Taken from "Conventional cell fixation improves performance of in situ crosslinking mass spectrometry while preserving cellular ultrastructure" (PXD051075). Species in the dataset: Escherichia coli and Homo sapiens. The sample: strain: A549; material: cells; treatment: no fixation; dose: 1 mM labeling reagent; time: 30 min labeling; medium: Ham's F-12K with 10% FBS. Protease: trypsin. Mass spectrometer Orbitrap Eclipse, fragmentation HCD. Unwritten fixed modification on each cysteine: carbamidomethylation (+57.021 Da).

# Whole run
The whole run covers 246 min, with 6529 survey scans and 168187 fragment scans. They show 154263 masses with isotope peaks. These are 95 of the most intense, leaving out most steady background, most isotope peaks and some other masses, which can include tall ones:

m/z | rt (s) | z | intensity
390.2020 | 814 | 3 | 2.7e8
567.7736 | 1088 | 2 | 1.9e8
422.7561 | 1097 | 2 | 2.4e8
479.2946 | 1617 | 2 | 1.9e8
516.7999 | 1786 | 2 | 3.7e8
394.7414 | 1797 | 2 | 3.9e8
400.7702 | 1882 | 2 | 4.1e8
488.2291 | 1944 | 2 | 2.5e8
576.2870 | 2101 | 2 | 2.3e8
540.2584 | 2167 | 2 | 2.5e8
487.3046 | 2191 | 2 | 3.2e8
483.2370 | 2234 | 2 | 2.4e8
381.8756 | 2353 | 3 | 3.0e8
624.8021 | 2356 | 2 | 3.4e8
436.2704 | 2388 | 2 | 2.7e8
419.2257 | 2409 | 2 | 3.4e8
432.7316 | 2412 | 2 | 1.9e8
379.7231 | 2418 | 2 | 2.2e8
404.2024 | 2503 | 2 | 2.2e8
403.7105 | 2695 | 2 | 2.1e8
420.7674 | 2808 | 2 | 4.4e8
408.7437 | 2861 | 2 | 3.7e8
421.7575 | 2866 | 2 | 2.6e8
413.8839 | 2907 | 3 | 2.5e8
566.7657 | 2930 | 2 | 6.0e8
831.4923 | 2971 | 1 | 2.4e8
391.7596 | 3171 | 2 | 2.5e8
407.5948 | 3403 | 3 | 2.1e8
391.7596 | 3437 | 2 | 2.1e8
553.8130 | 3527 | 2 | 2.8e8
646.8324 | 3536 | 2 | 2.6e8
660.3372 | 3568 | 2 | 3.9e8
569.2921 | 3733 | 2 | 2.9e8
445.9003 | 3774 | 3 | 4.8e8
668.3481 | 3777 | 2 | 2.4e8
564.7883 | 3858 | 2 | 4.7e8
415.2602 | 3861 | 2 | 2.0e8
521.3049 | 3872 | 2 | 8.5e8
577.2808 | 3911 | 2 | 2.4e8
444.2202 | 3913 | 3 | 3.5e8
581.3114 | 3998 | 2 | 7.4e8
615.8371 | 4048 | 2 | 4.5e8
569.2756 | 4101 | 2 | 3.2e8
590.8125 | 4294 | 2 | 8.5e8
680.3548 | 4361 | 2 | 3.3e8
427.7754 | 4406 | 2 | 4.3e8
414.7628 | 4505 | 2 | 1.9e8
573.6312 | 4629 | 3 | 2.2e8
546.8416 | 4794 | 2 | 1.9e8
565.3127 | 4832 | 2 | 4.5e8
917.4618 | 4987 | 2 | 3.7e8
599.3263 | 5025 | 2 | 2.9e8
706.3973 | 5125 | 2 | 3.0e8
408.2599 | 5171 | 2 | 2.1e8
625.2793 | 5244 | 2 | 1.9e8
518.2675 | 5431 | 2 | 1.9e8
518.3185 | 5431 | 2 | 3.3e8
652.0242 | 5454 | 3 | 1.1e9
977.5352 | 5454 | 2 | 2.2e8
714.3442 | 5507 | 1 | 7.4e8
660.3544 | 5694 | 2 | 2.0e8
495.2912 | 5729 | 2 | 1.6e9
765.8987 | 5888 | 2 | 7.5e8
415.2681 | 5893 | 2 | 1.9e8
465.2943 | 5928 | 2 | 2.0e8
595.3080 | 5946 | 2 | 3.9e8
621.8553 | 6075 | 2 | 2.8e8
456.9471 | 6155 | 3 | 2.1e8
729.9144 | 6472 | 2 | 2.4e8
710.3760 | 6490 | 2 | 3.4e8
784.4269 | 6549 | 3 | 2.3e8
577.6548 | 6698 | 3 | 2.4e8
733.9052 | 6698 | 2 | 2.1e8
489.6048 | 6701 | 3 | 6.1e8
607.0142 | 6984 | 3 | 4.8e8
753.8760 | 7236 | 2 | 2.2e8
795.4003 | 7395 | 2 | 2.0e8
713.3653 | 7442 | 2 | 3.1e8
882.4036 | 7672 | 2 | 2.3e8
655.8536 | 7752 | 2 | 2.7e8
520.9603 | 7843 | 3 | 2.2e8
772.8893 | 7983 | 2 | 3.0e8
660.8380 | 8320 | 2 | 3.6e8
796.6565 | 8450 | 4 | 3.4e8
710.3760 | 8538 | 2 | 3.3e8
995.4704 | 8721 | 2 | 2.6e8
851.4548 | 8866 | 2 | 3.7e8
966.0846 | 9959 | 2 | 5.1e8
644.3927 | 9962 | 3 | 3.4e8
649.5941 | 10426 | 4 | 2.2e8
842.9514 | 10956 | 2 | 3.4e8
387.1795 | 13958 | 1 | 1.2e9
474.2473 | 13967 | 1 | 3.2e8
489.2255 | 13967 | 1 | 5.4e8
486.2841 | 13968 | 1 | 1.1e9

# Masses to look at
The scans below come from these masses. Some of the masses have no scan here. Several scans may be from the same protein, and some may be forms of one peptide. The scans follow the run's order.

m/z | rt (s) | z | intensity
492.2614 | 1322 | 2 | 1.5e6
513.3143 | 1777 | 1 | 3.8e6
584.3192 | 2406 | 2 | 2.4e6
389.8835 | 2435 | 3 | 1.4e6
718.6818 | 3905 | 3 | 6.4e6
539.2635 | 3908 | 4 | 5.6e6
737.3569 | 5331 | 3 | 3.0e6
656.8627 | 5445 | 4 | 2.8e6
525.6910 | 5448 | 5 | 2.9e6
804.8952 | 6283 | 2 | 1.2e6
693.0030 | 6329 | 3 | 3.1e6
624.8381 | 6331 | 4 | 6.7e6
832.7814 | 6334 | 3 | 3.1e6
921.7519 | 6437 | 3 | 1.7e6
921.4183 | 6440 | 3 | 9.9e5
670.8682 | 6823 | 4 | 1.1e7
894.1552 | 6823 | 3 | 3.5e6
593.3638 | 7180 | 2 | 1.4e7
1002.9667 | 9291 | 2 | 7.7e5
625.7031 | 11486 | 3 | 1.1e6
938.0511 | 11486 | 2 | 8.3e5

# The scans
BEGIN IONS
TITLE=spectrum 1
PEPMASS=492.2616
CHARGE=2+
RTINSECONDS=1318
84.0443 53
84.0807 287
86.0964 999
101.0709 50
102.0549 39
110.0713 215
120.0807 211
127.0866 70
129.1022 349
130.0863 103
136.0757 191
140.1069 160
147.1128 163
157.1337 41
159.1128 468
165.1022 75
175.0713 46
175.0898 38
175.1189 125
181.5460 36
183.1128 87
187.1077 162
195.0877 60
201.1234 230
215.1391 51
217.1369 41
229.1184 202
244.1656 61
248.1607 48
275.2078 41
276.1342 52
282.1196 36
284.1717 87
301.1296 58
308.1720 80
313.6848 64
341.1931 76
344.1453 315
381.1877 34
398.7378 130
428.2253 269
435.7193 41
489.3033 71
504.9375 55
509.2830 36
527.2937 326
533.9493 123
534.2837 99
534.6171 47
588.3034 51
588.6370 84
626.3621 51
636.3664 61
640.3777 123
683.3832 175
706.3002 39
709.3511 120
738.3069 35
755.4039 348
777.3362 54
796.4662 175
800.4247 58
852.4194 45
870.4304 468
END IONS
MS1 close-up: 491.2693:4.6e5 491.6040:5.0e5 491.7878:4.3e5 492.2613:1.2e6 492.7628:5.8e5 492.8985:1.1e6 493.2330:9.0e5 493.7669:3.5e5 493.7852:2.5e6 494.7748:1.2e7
Candidates: {"IDDIVSGHK": 0.99}
Source protein: T-complex protein 1 subunit gamma (CCT3, P49368)
Peaks accounted for: immonium L/I (86.0964), y8 (870.4304), y1-H2O (129.1022), y7 (755.4039), y5 (527.2937), b3 (344.1453), immonium K-NH3 (84.0807), y4 (428.2253), a2 (201.1234), immonium H (110.0713), b2 (229.1184), y1 (147.1128), y6 (640.3777), y1-NH3 (130.0863), y2 (284.1717), y3 (341.1931), GH internal (195.0877), y8-H2O (852.4194), y8(2+) (435.7193), y5-H2O (509.2830), SGH internal (282.1196), VSGH internal (381.1877)
Further peaks fit a co-eluting peptide: SVIGHLQTK (2+, m/z 491.79): b2 (187.1077), y2 (248.1607), y4 (489.3033), y5 (626.3621), y6 (683.3832), y7 (796.4662)

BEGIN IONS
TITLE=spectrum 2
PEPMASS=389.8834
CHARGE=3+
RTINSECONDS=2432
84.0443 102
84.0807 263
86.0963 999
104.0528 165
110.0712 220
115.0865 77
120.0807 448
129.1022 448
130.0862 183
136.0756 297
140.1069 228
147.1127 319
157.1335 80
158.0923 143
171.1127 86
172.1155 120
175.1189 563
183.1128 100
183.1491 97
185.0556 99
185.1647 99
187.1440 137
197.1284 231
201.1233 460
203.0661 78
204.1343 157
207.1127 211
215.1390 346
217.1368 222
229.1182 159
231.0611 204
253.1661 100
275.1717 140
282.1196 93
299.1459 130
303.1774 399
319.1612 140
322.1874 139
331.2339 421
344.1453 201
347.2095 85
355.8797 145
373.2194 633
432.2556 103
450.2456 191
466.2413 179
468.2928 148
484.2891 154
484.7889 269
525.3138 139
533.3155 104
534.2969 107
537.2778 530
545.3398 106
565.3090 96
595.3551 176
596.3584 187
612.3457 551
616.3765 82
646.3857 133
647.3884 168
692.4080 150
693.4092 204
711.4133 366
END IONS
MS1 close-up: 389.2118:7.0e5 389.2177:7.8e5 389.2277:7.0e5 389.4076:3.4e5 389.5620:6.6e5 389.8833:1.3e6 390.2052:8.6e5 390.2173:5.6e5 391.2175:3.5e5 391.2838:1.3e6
Against scan 1, this peptide measures about 184.12 Da heavier. Shared peaks include scan 1's b2, b3 and y1. Shifted by that mass: scan 1's y2 to 468.2928 (y3 here), y3 to 525.3138 (y4 here), y4 to 612.3457 (y5 here), y5 to 711.4133 (y6 here).
Candidates: {"IDDIVSGHK[+56.0262]K": 0.90}
Source protein: T-complex protein 1 subunit gamma (CCT3, P49368)
Peaks accounted for: immonium L/I (86.0963), y5 (612.3457), a2 (201.1233), y1-H2O (129.1022), y2 (331.2339), y6 (711.4133), y1 (147.1127), immonium K-NH3 (84.0807), immonium H (110.0712), y6-H2O (693.4092), b3 (344.1453), y1-NH3 (130.0862), SGHK[+56.0262] internal (466.2413), b2 (229.1182), y3 (468.2928), y4 (525.3138), SGH internal (282.1196), y6-H2O(2+) (347.2095)

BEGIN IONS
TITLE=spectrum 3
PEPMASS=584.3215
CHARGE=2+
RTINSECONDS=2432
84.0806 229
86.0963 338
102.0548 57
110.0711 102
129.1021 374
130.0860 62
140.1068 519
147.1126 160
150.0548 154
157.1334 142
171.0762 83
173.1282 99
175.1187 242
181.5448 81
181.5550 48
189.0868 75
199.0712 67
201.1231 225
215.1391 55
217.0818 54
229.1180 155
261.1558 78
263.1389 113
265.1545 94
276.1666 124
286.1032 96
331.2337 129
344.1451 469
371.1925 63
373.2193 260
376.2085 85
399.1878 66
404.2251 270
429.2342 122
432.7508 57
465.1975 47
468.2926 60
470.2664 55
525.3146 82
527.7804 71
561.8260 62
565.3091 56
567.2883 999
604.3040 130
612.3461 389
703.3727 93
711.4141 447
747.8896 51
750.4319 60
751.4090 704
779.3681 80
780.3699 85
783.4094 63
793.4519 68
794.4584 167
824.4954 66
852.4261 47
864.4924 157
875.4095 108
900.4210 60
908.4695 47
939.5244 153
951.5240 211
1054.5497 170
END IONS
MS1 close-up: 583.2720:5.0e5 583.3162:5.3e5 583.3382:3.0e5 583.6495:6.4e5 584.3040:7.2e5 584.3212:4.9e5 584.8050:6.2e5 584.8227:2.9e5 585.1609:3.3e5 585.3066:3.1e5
The same neutral mass as scan 2, in a different charge state and at about the same time. Shared peaks include scan 2's b2, b3, y1, y2, y3, y4, y5 and y6.
Candidates: {"IDDIVSGHK[+56.0262]K": 0.90}
Source protein: T-complex protein 1 subunit gamma (CCT3, P49368)
Peaks accounted for: b3 (344.1451), y6 (711.4141), y5 (612.3461), y1-H2O (129.1021), immonium L/I (86.0963), immonium K-NH3 (84.0806), a2 (201.1231), y9 (1054.5497), y1 (147.1126), b2 (229.1180), y8 (939.5244), y2 (331.2337), immonium H (110.0711), y4 (525.3146), y9(2+) (527.7804), y7 (824.4954), y1-NH3 (130.0860), y3 (468.2926), y8(2+) (470.2664)

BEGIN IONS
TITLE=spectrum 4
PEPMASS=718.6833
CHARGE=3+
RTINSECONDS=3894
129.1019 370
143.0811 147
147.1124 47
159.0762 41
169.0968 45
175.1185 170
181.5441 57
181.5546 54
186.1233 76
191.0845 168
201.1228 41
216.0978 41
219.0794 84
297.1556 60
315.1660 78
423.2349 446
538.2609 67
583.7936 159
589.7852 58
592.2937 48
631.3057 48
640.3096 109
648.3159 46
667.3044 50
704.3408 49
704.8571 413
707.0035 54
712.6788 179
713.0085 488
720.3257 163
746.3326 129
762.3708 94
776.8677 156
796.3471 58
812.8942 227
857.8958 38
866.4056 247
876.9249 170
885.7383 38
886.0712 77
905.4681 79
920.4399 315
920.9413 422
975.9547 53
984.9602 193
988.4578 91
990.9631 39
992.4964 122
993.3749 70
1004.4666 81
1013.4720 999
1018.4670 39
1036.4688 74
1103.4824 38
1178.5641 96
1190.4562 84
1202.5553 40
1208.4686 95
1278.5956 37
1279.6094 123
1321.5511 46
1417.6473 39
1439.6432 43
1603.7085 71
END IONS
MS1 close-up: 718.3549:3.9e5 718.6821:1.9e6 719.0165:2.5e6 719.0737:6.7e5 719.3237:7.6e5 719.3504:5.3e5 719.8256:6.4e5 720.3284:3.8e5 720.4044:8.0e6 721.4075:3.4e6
Candidates: {"KGESQTDIEITREEDFTR": 0.99}
Source protein: T-complex protein 1 subunit gamma (CCT3, P49368)
Peaks accounted for: y17(2+) (1013.4720), prec-NH3(3+) (713.0085), y3 (423.2349), y15(2+) 13C (920.9413), y11(2+) (704.8571), y15(2+) (920.4399), b15(2+) (866.4056), y13(2+) (812.8942), y16(2+) (984.9602), prec-H2O(3+) (712.6788), y1 (175.1185), y14(2+) (876.9249), y9(2+) (583.7936), b7 (746.3326), y12(2+) (762.3708), b9 (988.4578), y17-H2O(2+) (1004.4666), b3 (315.1660), b2 (186.1233), y8-NH3 (1036.4688), y4 (538.2609), b3-H2O (297.1556), y6 (796.3471), y16-H2O(2+) (975.9547), y5 (667.3044), b6 (631.3057), y10(2+) (648.3159), b2-NH3 (169.0968), SQ internal (216.0978), b15-NH3(2+) (857.8958), y10-NH3 (1278.5956)

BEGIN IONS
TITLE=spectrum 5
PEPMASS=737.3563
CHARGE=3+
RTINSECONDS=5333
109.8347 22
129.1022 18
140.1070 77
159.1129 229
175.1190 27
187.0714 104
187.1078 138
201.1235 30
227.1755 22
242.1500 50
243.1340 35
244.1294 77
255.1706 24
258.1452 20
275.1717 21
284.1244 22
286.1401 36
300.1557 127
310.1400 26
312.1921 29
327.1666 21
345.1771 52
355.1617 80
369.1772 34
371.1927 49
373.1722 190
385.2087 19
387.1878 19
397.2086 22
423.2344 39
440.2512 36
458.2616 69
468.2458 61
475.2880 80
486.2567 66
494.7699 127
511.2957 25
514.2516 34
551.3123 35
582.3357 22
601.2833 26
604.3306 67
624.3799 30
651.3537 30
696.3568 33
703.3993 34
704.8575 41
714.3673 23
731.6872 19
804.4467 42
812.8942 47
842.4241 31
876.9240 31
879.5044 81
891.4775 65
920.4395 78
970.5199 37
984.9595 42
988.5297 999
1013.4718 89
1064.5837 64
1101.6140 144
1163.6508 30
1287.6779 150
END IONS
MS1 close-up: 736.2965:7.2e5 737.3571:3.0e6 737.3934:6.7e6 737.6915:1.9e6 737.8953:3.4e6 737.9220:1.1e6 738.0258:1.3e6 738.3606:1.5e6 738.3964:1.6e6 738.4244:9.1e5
Candidates: {"K[+56.0262]GESQTDIEITREEDFTR": 0.40}
Source protein: T-complex protein 1 subunit gamma (CCT3, P49368), if the peptide is right
Peaks accounted for: y17(2+) (1013.4718), y15(2+) (920.4395), b2 (242.1500), b3 (371.1927), y13(2+) (812.8942), y16(2+) (984.9595), y11(2+) (704.8575), y3 (423.2344), y14(2+) (876.9240), y1 (175.1190), prec-NH3(3+) (731.6872)

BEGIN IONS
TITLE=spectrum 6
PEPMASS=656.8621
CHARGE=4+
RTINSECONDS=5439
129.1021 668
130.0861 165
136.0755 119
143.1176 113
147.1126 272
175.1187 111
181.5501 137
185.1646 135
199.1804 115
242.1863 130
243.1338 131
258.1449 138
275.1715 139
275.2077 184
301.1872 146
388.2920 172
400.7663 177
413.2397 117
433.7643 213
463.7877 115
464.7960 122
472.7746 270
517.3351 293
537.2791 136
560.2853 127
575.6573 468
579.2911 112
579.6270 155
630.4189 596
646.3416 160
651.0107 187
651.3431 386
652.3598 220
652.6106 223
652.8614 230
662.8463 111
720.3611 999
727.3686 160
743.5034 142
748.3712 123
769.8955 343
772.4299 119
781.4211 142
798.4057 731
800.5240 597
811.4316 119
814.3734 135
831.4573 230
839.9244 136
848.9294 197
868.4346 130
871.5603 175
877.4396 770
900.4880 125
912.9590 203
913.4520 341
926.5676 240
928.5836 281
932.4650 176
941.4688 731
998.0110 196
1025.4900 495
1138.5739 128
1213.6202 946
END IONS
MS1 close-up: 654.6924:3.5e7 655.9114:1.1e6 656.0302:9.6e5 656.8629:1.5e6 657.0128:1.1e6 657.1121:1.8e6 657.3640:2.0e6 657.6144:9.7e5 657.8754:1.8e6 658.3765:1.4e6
Candidates: {"IVSRPEELREDDVGTGAGLLEIKK": 0.99}
Source protein: T-complex protein 1 subunit gamma (CCT3, P49368)
Peaks accounted for: b12(2+) (720.3611), b16(2+) (877.4396), b18(2+) (941.4688), b14(2+) (798.4057), y1-H2O (129.1021), y7 (800.5240), y5 (630.4189), b13(2+) (769.8955), y4 (517.3351), y9 (928.5836), y1 (147.1126), prec-NH3(4+) 13C (652.8614), prec-NH3(4+) (652.6106), prec-H2O(4+) (652.3598), b17(2+) (912.9590), b15(2+) (848.9294), b19(2+) (998.0110), y2 (275.2077), y7(2+) (400.7663), b18-H2O(2+) (932.4650), y8 (871.5603), y3 (388.2920), y1-NH3 (130.0861), y6 (743.5034), VGT internal (258.1449), b15-H2O(2+) (839.9244), a2 (185.1646), EL internal (243.1338), b16-H2O(2+) (868.4346), IK internal (242.1863), y9(2+) (464.7960), b7 (811.4316), GLLE internal (413.2397), b11(2+) (662.8463)
Further peaks fit a co-eluting peptide: EDLRLPEGDLGKEIEQK (3+, m/z 657.01): y2 (275.1715), y5 (646.3416), y7 (831.4573), b9 (1025.4900), b10 (1138.5739)

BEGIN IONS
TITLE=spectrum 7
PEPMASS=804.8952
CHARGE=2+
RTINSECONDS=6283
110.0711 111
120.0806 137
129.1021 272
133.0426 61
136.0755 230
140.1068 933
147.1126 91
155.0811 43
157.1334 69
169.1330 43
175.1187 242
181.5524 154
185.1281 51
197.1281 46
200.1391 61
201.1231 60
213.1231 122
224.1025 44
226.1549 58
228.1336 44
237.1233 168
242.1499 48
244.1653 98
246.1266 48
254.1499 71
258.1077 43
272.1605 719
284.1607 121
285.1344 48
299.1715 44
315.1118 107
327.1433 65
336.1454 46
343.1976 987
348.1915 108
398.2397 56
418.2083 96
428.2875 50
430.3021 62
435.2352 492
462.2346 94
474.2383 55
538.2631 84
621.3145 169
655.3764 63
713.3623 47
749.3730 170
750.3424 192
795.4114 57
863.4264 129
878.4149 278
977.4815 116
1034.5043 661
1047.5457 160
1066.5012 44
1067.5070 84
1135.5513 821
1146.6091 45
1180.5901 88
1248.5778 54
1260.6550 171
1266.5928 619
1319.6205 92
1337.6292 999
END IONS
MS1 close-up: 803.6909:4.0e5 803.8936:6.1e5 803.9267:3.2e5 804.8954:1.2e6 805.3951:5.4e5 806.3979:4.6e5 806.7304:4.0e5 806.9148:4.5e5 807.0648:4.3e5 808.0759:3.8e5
Candidates: {"SK[+56.0262]AMTGVEQWPYR": 0.90}
Source protein: T-complex protein 1 subunit gamma (CCT3, P49368)
Peaks accounted for: y11 (1337.6292), b3 (343.1976), y9 (1135.5513), b2 (272.1605), y8 (1034.5043), y10 (1266.5928), y3 (435.2352), y6 (878.4149), y1 (175.1187), immonium Y (136.0755), y5 (749.3730), y4 (621.3145), y7 (977.4815), a2 (244.1653), y3-NH3 (418.2083), y11-H2O (1319.6205), b2-H2O (254.1499), b4 (474.2383), y10-H2O (1248.5778), b7-H2O (713.3623), EQ internal (258.1077)

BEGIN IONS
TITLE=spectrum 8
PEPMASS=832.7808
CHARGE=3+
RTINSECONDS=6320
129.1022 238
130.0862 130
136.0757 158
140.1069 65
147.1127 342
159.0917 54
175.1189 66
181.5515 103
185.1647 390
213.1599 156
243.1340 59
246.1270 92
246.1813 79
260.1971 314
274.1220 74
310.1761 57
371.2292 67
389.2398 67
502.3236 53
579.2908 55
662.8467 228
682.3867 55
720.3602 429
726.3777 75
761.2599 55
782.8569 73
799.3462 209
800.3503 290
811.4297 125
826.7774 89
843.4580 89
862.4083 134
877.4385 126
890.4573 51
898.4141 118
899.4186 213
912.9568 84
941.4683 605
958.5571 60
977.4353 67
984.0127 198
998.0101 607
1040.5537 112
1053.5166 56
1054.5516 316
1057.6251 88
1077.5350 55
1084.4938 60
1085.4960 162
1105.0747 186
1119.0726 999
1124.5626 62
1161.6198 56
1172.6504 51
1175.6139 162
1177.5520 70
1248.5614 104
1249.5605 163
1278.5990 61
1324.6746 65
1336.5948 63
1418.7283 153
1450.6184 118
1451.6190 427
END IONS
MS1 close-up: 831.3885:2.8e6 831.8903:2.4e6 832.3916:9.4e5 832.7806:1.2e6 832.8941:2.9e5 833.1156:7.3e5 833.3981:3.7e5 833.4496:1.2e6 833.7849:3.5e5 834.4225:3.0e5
Compared with scan 6, this peptide measures about 128.10 Da lighter. Shared peaks include scan 6's b7, b11(2+), b12(2+), b16(2+), b17(2+), b18(2+), b19(2+) and y1. Moved by the same mass: scan 6's y3 to 260.1971 (y2 here), y4 to 389.2398 (y3 here), y5 to 502.3236 (y4 here).
Candidates: {"IVSRPEELREDDVGTGAGLLEIK": 0.99}
Source protein: T-complex protein 1 subunit gamma (CCT3, P49368)
Peaks accounted for: b21(2+) (1119.0726), b19(2+) (998.0101), b18(2+) (941.4683), b12(2+) (720.3602), a2 (185.1647), y1 (147.1127), b20(2+) (1054.5516), y2 (260.1971), y1-H2O (129.1022), b11(2+) (662.8467), b22(2+) (1175.6139), b2 (213.1599), y1-NH3 (130.0862), b16(2+) (877.4385), b7 (811.4297), prec-H2O(3+) (826.7774), y16(2+) (843.4580), y11 (1057.6251), b17(2+) (912.9568), y3 (389.2398), y3-H2O (371.2292), b11 (1324.6746), y10 (958.5571), EL internal (243.1340), b6 (682.3867), y4 (502.3236), y12 (1172.6504)

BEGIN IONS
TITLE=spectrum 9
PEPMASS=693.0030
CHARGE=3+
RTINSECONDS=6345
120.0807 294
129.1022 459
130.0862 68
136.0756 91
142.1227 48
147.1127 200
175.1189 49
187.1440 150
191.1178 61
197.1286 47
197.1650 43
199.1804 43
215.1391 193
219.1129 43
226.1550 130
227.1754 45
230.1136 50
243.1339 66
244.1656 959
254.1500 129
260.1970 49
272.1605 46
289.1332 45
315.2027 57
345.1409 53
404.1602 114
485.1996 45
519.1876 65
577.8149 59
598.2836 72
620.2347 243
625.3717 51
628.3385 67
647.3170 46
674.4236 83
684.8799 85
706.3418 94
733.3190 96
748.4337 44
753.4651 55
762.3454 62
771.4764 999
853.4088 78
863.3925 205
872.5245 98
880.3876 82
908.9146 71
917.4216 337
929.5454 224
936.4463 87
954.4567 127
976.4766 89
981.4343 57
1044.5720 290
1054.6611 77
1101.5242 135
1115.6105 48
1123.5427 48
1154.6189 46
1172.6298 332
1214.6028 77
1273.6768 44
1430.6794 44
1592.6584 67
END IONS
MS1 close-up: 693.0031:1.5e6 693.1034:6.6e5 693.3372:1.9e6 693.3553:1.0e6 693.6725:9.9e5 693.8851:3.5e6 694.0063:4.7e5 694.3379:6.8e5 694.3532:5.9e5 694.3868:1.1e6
Candidates: {"KIGDEYFTFITDCKDPK": 0.99}
Source protein: T-complex protein 1 subunit gamma (CCT3, P49368)
Peaks accounted for: y2 (244.1656), y1-H2O (129.1022), b15(2+) (917.4216), immonium F (120.0807), y7 (863.3925), y1 (147.1127), b9 (1101.5242), y2-H2O (226.1550), b8 (954.4567), DCK internal (404.1602), b6 (706.3418), immonium Y (136.0756), y8 (976.4766), b8-H2O (936.4463), b7 (853.4088), b10 (1214.6028), b15-NH3(2+) (908.9146), y1-NH3 (130.0862), DCKD internal (519.1876), y6 (762.3454), y9 (1123.5427), y5 (647.3170), b12 (1430.6794)
Further peaks fit a co-eluting peptide: LTGADGTPPGFLLK (2+, m/z 693.88): b2 (215.1391), y2 (260.1970), b3 (272.1605), y6 (674.4236), y7 (771.4764), y8 (872.5245), y9 (929.5454), y10 (1044.5720), y11 (1115.6105), y12 (1172.6298), y13 (1273.6768)

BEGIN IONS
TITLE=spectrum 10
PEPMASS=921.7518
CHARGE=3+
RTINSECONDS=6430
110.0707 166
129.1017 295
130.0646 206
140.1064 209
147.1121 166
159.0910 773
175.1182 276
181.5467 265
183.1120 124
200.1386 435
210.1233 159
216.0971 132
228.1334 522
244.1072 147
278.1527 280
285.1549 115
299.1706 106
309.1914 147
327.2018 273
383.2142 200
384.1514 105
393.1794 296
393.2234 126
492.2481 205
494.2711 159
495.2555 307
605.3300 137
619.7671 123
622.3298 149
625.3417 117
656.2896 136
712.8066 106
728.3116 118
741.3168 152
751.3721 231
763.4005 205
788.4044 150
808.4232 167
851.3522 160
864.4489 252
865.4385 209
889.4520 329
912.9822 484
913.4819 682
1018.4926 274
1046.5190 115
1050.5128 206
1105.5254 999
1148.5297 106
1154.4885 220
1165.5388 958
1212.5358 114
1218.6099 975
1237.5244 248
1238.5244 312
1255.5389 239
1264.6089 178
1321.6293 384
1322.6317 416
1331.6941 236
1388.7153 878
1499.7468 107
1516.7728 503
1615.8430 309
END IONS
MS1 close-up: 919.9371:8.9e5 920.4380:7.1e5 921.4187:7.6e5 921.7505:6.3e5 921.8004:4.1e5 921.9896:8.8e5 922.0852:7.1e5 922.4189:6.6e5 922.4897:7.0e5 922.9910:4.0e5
Candidates: {"AK[+56.0262]HTQENCETWGVN[+0.9840]GETGTLVDMK at M+1": 0.90}
Source protein: T-complex protein 1 subunit gamma (CCT3, P49368)
Peaks accounted for: y11 (1165.5388), immonium W (159.0910), y13 13C (1322.6317), y13 (1321.6293), b10-H2O 13C (1238.5244), y3 (393.1794), y1-H2O (129.1017), y2 (278.1527), y8 (864.4489), b10-H2O (1237.5244), b10 (1255.5389), b6 (751.3721), b9 (1154.4885), y10 (1050.5128), y7 (763.4005), y4 (492.2481), y12 (1264.6089), immonium H (110.0707), y1 (147.1121), b4 (494.2711), b5 (622.3298), y5 (605.3300), b3 (393.2234)

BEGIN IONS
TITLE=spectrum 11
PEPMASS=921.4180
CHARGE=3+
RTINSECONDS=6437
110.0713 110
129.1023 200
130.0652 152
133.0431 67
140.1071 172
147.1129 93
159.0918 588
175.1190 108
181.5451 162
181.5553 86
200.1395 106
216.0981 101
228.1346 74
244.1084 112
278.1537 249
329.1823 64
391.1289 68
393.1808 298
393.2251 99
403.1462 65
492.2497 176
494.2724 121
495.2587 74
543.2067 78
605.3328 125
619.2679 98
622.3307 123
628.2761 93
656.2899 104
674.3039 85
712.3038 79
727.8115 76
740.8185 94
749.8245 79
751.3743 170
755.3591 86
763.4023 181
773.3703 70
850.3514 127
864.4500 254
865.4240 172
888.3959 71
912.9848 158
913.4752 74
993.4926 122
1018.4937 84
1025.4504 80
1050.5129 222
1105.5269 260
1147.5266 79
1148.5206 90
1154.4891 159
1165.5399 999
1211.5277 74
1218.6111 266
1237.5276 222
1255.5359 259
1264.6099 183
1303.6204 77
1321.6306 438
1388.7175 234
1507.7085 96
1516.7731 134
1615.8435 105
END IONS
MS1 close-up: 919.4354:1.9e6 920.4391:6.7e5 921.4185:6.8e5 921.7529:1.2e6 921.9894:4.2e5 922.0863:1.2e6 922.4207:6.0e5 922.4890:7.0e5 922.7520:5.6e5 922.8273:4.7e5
Candidates: {"AK[+56.0262]HTQENCETWGVN[+0.9840]GETGTLVDMK": 0.90}
Source protein: T-complex protein 1 subunit gamma (CCT3, P49368)
Peaks accounted for: y11 (1165.5399), immonium W (159.0918), y13 (1321.6306), y3 (393.1808), b10 (1255.5359), y8 (864.4500), y2 (278.1537), y10 (1050.5129), b10-H2O (1237.5276), y1-H2O (129.1023), y12 (1264.6099), y7 (763.4023), y4 (492.2497), b7 (865.4240), b6 (751.3743), b9 (1154.4891), y5 (605.3328), b5 (622.3307), y9 (993.4926), b4 (494.2724), WG internal (244.1084), immonium H (110.0713), b3 (393.2251), b10-H2O(2+) (619.2679), y14 (1507.7085), b12-H2O(2+) (740.8185), y1 (147.1129), b10(2+) (628.2761), y11-NH3 (1148.5206), b8 (1025.4504), b11-H2O(2+) (712.3038), b12(2+) (749.8245), y11-H2O (1147.5266), y13-H2O (1303.6204), CET internal (391.1289), immonium C(cam) (133.0431), N[+0.9840]GET internal (403.1462)

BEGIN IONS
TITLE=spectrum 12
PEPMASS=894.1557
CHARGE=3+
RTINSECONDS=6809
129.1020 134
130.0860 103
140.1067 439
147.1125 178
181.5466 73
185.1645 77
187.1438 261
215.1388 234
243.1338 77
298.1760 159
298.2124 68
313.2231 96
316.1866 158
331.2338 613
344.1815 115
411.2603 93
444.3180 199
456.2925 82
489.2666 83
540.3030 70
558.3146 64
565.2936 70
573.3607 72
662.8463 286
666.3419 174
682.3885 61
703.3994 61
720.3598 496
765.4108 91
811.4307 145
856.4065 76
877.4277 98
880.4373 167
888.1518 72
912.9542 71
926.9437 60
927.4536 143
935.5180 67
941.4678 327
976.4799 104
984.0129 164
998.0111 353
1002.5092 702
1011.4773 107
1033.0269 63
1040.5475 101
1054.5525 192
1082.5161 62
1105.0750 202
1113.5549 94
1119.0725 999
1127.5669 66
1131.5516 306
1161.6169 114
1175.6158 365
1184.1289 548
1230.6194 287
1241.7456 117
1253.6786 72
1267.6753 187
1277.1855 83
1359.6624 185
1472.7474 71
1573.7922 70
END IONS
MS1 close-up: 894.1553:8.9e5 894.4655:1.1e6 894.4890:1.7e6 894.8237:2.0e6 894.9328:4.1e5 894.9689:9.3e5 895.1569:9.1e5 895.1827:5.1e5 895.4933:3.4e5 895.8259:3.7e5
Relative to scan 6, the neutral mass is about 56.03 Da heavier. Shared peaks include that scan's b7, b11(2+), b12(2+), b17(2+), b18(2+), b19(2+) and y1. Moved by the same mass: that scan's y2 to 331.2338, y3 to 444.3180, y4 to 573.3607.
Candidates: {"IVSRPEELREDDVGTGAGLLEIK[+56.0262]K": 0.90}
Source protein: T-complex protein 1 subunit gamma (CCT3, P49368)
Peaks accounted for: b21(2+) (1119.0725), y2 (331.2338), b12(2+) (720.3598), b22(2+) (1175.6158), b19(2+) (998.0111), b18(2+) (941.4678), b11(2+) (662.8463), EL-CO internal (215.1388), y3 (444.3180), b20(2+) (1054.5525), b23(2+) (1267.6753), y1 (147.1125), b7 (811.4307), y1-H2O (129.1020), y12 (1241.7456), y1-NH3 (130.0860), y2-H2O (313.2231), b4 (456.2925), a2 (185.1645), EL internal (243.1338), y4 (573.3607), prec-H2O(3+) (888.1518), b17(2+) (912.9542), IK[+56.0262] internal (298.2124), y17(2+) (935.5180), b6 (682.3885)

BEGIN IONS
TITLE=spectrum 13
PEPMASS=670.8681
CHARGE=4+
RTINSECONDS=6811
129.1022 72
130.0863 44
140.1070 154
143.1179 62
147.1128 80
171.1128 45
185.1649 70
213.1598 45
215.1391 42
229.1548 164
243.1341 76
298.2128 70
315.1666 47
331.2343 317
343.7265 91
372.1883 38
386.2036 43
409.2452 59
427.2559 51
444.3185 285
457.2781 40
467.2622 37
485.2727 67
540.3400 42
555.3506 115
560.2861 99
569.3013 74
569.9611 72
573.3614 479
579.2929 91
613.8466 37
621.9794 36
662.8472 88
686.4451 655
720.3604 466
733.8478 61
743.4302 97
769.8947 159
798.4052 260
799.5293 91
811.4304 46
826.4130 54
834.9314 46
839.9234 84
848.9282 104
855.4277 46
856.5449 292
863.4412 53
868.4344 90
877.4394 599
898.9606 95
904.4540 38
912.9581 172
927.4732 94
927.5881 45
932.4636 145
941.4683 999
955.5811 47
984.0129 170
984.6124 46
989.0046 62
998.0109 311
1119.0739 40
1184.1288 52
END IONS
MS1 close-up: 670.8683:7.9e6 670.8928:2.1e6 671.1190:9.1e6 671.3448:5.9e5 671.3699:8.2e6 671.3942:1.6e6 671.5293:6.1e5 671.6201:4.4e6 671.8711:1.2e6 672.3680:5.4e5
The same neutral mass as scan 12, at another charge and at about the same time. Recurring here: that scan's b17(2+), b18(2+), b19(2+), b21(2+), y1, y2, y3 and y4.
Candidates: {"IVSRPEELREDDVGTGAGLLEIK[+56.0262]K": 0.90}
Source protein: T-complex protein 1 subunit gamma (CCT3, P49368)
Peaks accounted for: b18(2+) (941.4683), y5 (686.4451), b16(2+) (877.4394), y4 (573.3614), b12(2+) (720.3604), y2 (331.2343), b19(2+) (998.0109), y7 (856.5449), y3 (444.3185), b14(2+) (798.4052), b17(2+) (912.9581), b13(2+) (769.8947), b18-H2O(2+) (932.4636), y4-H2O (555.3506), b15(2+) (848.9282), y5(2+) (343.7265), y6 (799.5293), b16-H2O(2+) (868.4344), b11(2+) (662.8472), b15-H2O(2+) (839.9234), y1 (147.1128), EL internal (243.1341), y1-H2O (129.1022), a2 (185.1649), IK[+56.0262] internal (298.2128), GL-CO internal (143.1179), b19-H2O(2+) (989.0046), EIK[+56.0262]-H2O internal (409.2452), EIK[+56.0262] internal (427.2559), VGTG internal (315.1666), y9 (984.6124), b7 (811.4304), y8 (927.5881), GL internal (171.1128), b2 (213.1598), y1-NH3 (130.0863), LEIK[+56.0262] internal (540.3400), EL-CO internal (215.1391), b21(2+) (1119.0739)

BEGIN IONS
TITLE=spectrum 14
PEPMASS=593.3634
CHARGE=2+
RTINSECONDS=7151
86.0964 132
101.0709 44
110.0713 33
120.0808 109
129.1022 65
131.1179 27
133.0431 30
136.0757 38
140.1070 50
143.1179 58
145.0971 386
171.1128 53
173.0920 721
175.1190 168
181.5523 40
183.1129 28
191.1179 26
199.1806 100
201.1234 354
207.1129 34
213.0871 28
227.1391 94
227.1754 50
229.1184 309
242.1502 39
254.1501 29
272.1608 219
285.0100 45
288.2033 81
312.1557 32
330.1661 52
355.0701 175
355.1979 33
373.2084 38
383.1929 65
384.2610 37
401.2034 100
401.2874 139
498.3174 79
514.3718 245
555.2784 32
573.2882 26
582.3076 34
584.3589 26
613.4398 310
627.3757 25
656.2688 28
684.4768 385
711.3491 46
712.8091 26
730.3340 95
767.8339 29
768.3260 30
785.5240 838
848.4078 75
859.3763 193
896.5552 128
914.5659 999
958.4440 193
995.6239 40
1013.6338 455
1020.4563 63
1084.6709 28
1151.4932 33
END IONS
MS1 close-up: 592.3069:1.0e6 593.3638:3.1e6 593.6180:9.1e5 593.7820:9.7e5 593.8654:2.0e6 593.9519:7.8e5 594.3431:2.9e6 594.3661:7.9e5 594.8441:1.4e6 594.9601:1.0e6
Candidates: {"TAVETAVLLLR": 0.99}
Source protein: T-complex protein 1 subunit gamma (CCT3, P49368)
Peaks accounted for: y8 (914.5659), y7 (785.5240), b2 (173.0920), y9 (1013.6338), a2 (145.0971), y6 (684.4768), VE-CO internal (201.1234), y5 (613.4398), VE internal (229.1184), y4 (514.3718), b3 (272.1608), y1 (175.1190), y3 (401.2874), immonium L/I (86.0964), y8-H2O (896.5552), LL-CO internal (199.1806), b4 (401.2034), y2 (288.2033), y9-H2O(2+) (498.3174), b4-H2O (383.1929), AV-CO internal (143.1179), AV internal (171.1128), VET internal (330.1661), LL internal (227.1754), y9-H2O (995.6239), a4 (373.2084), y3-NH3 (384.2610), VET-H2O internal (312.1557), b6-H2O (555.2784), b3-H2O (254.1501), y10 (1084.6709), prec-H2O(2+) (584.3589), b6 (573.2882)

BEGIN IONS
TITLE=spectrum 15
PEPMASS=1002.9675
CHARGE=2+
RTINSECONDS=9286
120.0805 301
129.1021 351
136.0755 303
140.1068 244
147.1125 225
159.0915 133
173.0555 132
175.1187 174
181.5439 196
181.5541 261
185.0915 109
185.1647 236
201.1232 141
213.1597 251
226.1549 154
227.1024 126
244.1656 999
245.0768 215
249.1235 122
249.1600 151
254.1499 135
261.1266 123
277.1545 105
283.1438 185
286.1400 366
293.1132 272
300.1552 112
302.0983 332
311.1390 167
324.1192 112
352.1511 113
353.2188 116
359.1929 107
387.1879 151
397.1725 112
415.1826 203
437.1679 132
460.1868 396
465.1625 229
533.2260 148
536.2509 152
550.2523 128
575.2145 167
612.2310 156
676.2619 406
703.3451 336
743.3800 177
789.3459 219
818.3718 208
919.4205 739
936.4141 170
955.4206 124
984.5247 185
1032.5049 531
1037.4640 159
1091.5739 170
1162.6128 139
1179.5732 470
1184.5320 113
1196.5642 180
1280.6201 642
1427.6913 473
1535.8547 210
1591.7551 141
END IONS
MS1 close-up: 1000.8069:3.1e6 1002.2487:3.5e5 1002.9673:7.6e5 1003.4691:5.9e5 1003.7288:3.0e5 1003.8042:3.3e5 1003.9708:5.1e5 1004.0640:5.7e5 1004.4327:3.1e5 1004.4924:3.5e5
Candidates: {"IGDEYFTFITDCK[+56.0262]DPK": 0.90}
Source protein: T-complex protein 1 subunit gamma (CCT3, P49368)
Peaks accounted for: y2 (244.1656), y7 (919.4205), y10 (1280.6201), y8 (1032.5049), y11 (1427.6913), y9 (1179.5732), DCK[+56.0262] internal (460.1868), b3 (286.1400), y1-H2O (129.1021), y5 (703.3451), GDE internal (302.0983), immonium Y (136.0755), immonium F (120.0805), EY internal (293.1132), GDEY internal (465.1625), y1 (147.1125), DE internal (245.0768), y6 (818.3718), b4 (415.1826), YF-CO internal (283.1438), DCK[+56.0262]D internal (575.2145), YF internal (311.1390), y2-H2O (226.1549), a4 (387.1879), GD internal (173.0555), b8-H2O (955.4206), FT internal (249.1235), K[+56.0262]D internal (300.1552), b4-H2O (397.1725), y3 (359.1929)

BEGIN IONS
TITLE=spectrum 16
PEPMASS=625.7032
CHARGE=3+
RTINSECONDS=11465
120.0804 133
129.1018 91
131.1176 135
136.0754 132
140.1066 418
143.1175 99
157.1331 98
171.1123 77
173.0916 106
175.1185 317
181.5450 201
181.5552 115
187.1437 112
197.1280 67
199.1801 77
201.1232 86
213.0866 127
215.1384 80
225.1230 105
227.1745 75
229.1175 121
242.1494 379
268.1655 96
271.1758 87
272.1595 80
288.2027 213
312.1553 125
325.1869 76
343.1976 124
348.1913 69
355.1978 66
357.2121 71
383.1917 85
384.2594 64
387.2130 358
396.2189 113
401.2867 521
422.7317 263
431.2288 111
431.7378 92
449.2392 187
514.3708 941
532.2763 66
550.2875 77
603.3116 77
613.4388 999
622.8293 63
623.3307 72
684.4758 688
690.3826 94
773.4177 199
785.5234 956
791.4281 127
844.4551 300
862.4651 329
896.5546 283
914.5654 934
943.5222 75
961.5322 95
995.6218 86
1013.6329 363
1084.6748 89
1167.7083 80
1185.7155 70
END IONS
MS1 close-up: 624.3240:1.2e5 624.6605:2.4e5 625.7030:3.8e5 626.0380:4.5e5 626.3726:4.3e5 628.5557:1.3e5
Compared with scan 14, the neutral mass is about 689.38 Da heavier. Recurring here: that scan's y3, y4, y5, y6, y7, y8, y9 and y10. Moved by the same mass: scan 14's b2 to 862.4651 (b7 here), b3 to 961.5322 (b8 here).
Candidates: {"LQTYK[+56.0262]TAVETAVLLLR": 0.90}
Source protein: T-complex protein 1 subunit gamma (CCT3, P49368)
Peaks accounted for: y5 (613.4388), y7 (785.5234), y4 (514.3708), y8 (914.5654), y6 (684.4758), y3 (401.2867), b2 (242.1494), y9 (1013.6329), b6-H2O(2+) (387.2130), b7 (862.4651), y1 (175.1185), b7-H2O (844.4551), y8-H2O (896.5546), b7-H2O(2+) (422.7317), y2 (288.2027), b6-H2O (773.4177), TYK[+56.0262] internal (449.2392), immonium Y (136.0754), b6 (791.4281), b3 (343.1976), VE internal (229.1175), b6(2+) (396.2189), TYK[+56.0262]-H2O internal (431.2288), TA internal (173.0916), b2-NH3 (225.1230), AV-CO internal (143.1175), b8 (961.5322), b5 (690.3826), b7(2+) (431.7378), y10 (1084.6748), y2-NH3 (271.1758), y9-H2O (995.6218), VE-CO internal (201.1232), TAV internal (272.1595), y11-H2O (1167.7083), AV internal (171.1123), TYK[+56.0262]T internal (550.2875), LL-CO internal (199.1801), b3-H2O (325.1869), b8-H2O (943.5222), LL internal (227.1745), b11-H2O(2+) 13C (623.3307), K[+56.0262]TA internal (357.2121), y11 (1185.7155), YK[+56.0262] internal (348.1913), y3-NH3 (384.2594), b11-H2O(2+) (622.8293)

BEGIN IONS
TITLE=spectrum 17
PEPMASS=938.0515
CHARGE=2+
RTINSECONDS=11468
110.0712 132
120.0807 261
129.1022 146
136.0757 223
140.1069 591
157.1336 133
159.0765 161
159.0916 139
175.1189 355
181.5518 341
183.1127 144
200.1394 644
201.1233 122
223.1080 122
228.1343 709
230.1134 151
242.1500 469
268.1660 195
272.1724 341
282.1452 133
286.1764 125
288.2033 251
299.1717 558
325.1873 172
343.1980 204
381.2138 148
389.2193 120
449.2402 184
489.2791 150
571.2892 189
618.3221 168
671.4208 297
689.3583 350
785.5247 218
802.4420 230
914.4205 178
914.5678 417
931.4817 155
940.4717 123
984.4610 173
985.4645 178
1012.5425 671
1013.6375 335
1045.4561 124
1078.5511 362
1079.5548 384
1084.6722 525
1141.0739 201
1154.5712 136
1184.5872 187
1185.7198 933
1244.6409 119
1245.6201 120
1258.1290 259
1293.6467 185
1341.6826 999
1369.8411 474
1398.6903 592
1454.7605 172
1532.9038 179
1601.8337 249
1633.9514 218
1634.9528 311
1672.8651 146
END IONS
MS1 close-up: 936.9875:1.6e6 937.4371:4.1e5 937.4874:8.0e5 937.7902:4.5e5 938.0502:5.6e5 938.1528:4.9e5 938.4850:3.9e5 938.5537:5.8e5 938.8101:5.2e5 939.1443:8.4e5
The same neutral mass as scan 16, at another charge and at about the same time. Shared peaks include that scan's b3, y1, y2, y7, y8, y9, y10 and y11.
Candidates: {"LQTYK[+56.0262]TAVETAVLLLR": 0.90}
Source protein: T-complex protein 1 subunit gamma (CCT3, P49368)
Peaks accounted for: y11 (1185.7198), y10 (1084.6722), y12 (1369.8411), b2 (242.1500), y8 (914.5678), y1 (175.1189), y9 (1013.6375), y14 13C (1634.9528), y2 (288.2033), immonium Y (136.0757), y7 (785.5247), y14 (1633.9514), b3 (343.1980), TYK[+56.0262] internal (449.2402), y13 (1532.9038), b3-H2O (325.1873), b11-H2O (1244.6409)

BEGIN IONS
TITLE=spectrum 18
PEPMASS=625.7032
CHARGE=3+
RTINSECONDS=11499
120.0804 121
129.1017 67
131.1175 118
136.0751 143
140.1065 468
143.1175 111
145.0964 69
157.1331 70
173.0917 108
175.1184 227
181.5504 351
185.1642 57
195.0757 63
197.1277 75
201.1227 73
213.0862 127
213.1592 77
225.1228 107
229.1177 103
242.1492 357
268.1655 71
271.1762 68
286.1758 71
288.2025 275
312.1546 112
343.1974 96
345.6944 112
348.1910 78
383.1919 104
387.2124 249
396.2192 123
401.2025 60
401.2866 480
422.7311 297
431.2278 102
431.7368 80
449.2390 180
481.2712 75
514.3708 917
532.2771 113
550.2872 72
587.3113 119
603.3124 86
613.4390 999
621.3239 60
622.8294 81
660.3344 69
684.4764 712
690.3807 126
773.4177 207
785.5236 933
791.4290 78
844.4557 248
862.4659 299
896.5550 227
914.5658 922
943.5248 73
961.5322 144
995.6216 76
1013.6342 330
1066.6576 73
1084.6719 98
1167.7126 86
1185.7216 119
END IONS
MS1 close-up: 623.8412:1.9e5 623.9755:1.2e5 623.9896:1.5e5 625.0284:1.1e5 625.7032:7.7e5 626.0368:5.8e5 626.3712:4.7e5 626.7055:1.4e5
Same precursor as scan 16. Recurring here: that scan's y4, y5, y6, y7, y8, y9, y10 and y11.
Candidates: {"LQTYK[+56.0262]TAVETAVLLLR": 0.90}
Source protein: T-complex protein 1 subunit gamma (CCT3, P49368)
Peaks accounted for: y5 (613.4390), y7 (785.5236), y8 (914.5658), y4 (514.3708), y6 (684.4764), y3 (401.2866), b2 (242.1492), y9 (1013.6342), b7 (862.4659), b7-H2O(2+) (422.7311), y2 (288.2025), b6-H2O(2+) (387.2124), b7-H2O (844.4557), y1 (175.1184), y8-H2O (896.5550), b6-H2O (773.4177), TYK[+56.0262] internal (449.2390), b8 (961.5322), immonium Y (136.0751), b5 (690.3807), b6(2+) (396.2192), b10-H2O(2+) (587.3113), y11 (1185.7216), b5(2+) (345.6944), TA internal (173.0917), b2-NH3 (225.1228), VE internal (229.1177), TYK[+56.0262]-H2O internal (431.2278), y10 (1084.6719), b3 (343.1974), y11-H2O (1167.7126), b11-H2O(2+) (622.8294), b7(2+) (431.7368), YK[+56.0262] internal (348.1910), b6 (791.4290), VL internal (213.1592), y9-H2O (995.6216), b8(2+) (481.2712), VE-CO internal (201.1227), b8-H2O (943.5248), y10-H2O (1066.6576), TYK[+56.0262]T internal (550.2872), K[+56.0262]T internal (286.1758), K[+56.0262]T-H2O internal (268.1655), TA-CO internal (145.0964), y2-NH3 (271.1762), TAVE internal (401.2025), VL-CO internal (185.1642)

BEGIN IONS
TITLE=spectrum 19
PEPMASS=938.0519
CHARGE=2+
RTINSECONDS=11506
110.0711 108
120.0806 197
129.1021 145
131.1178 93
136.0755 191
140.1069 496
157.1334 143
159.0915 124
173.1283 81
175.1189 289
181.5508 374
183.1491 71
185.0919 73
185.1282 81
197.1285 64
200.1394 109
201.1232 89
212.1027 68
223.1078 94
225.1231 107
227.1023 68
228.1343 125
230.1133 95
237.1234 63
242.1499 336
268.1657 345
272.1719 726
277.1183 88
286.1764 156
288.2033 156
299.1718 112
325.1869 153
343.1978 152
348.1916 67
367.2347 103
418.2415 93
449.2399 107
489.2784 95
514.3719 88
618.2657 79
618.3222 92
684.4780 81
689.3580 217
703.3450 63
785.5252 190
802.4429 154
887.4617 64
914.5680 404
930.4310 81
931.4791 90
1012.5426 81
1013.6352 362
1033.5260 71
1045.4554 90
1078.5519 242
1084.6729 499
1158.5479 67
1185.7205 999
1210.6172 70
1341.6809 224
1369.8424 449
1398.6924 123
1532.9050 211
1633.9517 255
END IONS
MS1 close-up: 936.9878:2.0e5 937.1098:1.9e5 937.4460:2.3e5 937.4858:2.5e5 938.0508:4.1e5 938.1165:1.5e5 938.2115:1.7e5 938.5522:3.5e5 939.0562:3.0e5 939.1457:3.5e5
The same precursor as scan 17. The peaks in common include scan 17's y7, y8, y9, y10, y11, y12, y13 and y14.
Candidates: {"LQTYK[+56.0262]TAVETAVLLLR": 0.90}
Source protein: T-complex protein 1 subunit gamma (CCT3, P49368)
Peaks accounted for: y11 (1185.7205), y10 (1084.6729), y12 (1369.8424), y8 (914.5680), y9 (1013.6352), K[+56.0262]T-H2O internal (268.1657), b2 (242.1499), y1 (175.1189), y14 (1633.9517), y13 (1532.9050), immonium Y (136.0755), y7 (785.5252), y2 (288.2033), K[+56.0262]T internal (286.1764), b3-H2O (325.1869), b3 (343.1978), b2-NH3 (225.1231), TYK[+56.0262] internal (449.2399), QT internal (230.1133), y4 (514.3719), y6 (684.4780), QT-H2O internal (212.1027), YK[+56.0262] internal (348.1916)

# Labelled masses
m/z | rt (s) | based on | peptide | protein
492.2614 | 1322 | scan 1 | IDDIVSGHK | CCT3
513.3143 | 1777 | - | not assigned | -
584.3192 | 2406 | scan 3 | IDDIVSGHK[+56.0262]K | CCT3
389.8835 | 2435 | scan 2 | IDDIVSGHK[+56.0262]K | CCT3
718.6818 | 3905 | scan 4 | KGESQTDIEITREEDFTR | CCT3
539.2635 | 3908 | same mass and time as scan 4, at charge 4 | KGESQTDIEITREEDFTR | CCT3
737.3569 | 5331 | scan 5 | K[+56.0262]GESQTDIEITREEDFTR (only a guess) | CCT3, if the peptide is right
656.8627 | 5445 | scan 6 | IVSRPEELREDDVGTGAGLLEIKK | CCT3
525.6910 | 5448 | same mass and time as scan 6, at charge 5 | IVSRPEELREDDVGTGAGLLEIKK | CCT3
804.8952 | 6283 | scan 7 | SK[+56.0262]AMTGVEQWPYR | CCT3
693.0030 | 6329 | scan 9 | KIGDEYFTFITDCKDPK | CCT3
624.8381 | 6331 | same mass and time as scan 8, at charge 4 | IVSRPEELREDDVGTGAGLLEIK | CCT3
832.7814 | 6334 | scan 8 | IVSRPEELREDDVGTGAGLLEIK | CCT3
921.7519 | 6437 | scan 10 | AK[+56.0262]HTQENCETWGVN[+0.9840]GETGTLVDMK at M+1 | CCT3
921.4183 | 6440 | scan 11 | AK[+56.0262]HTQENCETWGVN[+0.9840]GETGTLVDMK | CCT3
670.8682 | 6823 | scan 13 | IVSRPEELREDDVGTGAGLLEIK[+56.0262]K | CCT3
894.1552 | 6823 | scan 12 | IVSRPEELREDDVGTGAGLLEIK[+56.0262]K | CCT3
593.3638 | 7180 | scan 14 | TAVETAVLLLR | CCT3
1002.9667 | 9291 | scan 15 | IGDEYFTFITDCK[+56.0262]DPK | CCT3
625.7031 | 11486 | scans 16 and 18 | LQTYK[+56.0262]TAVETAVLLLR | CCT3
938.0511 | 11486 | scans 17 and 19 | LQTYK[+56.0262]TAVETAVLLLR | CCT3

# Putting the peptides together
- Scans 1, 2, 3, 4, 6, 7, 8, 9, 10, 11, 12, 13, 14, 15, 16, 17, 18 and 19: 11 peptides of T-complex protein 1 subunit gamma (CCT3, P49368). These scans cover residues 249-266, 331-370, 426-438, 468-491 and 503-528 of its 545 residues. Scan 5 may belong here too.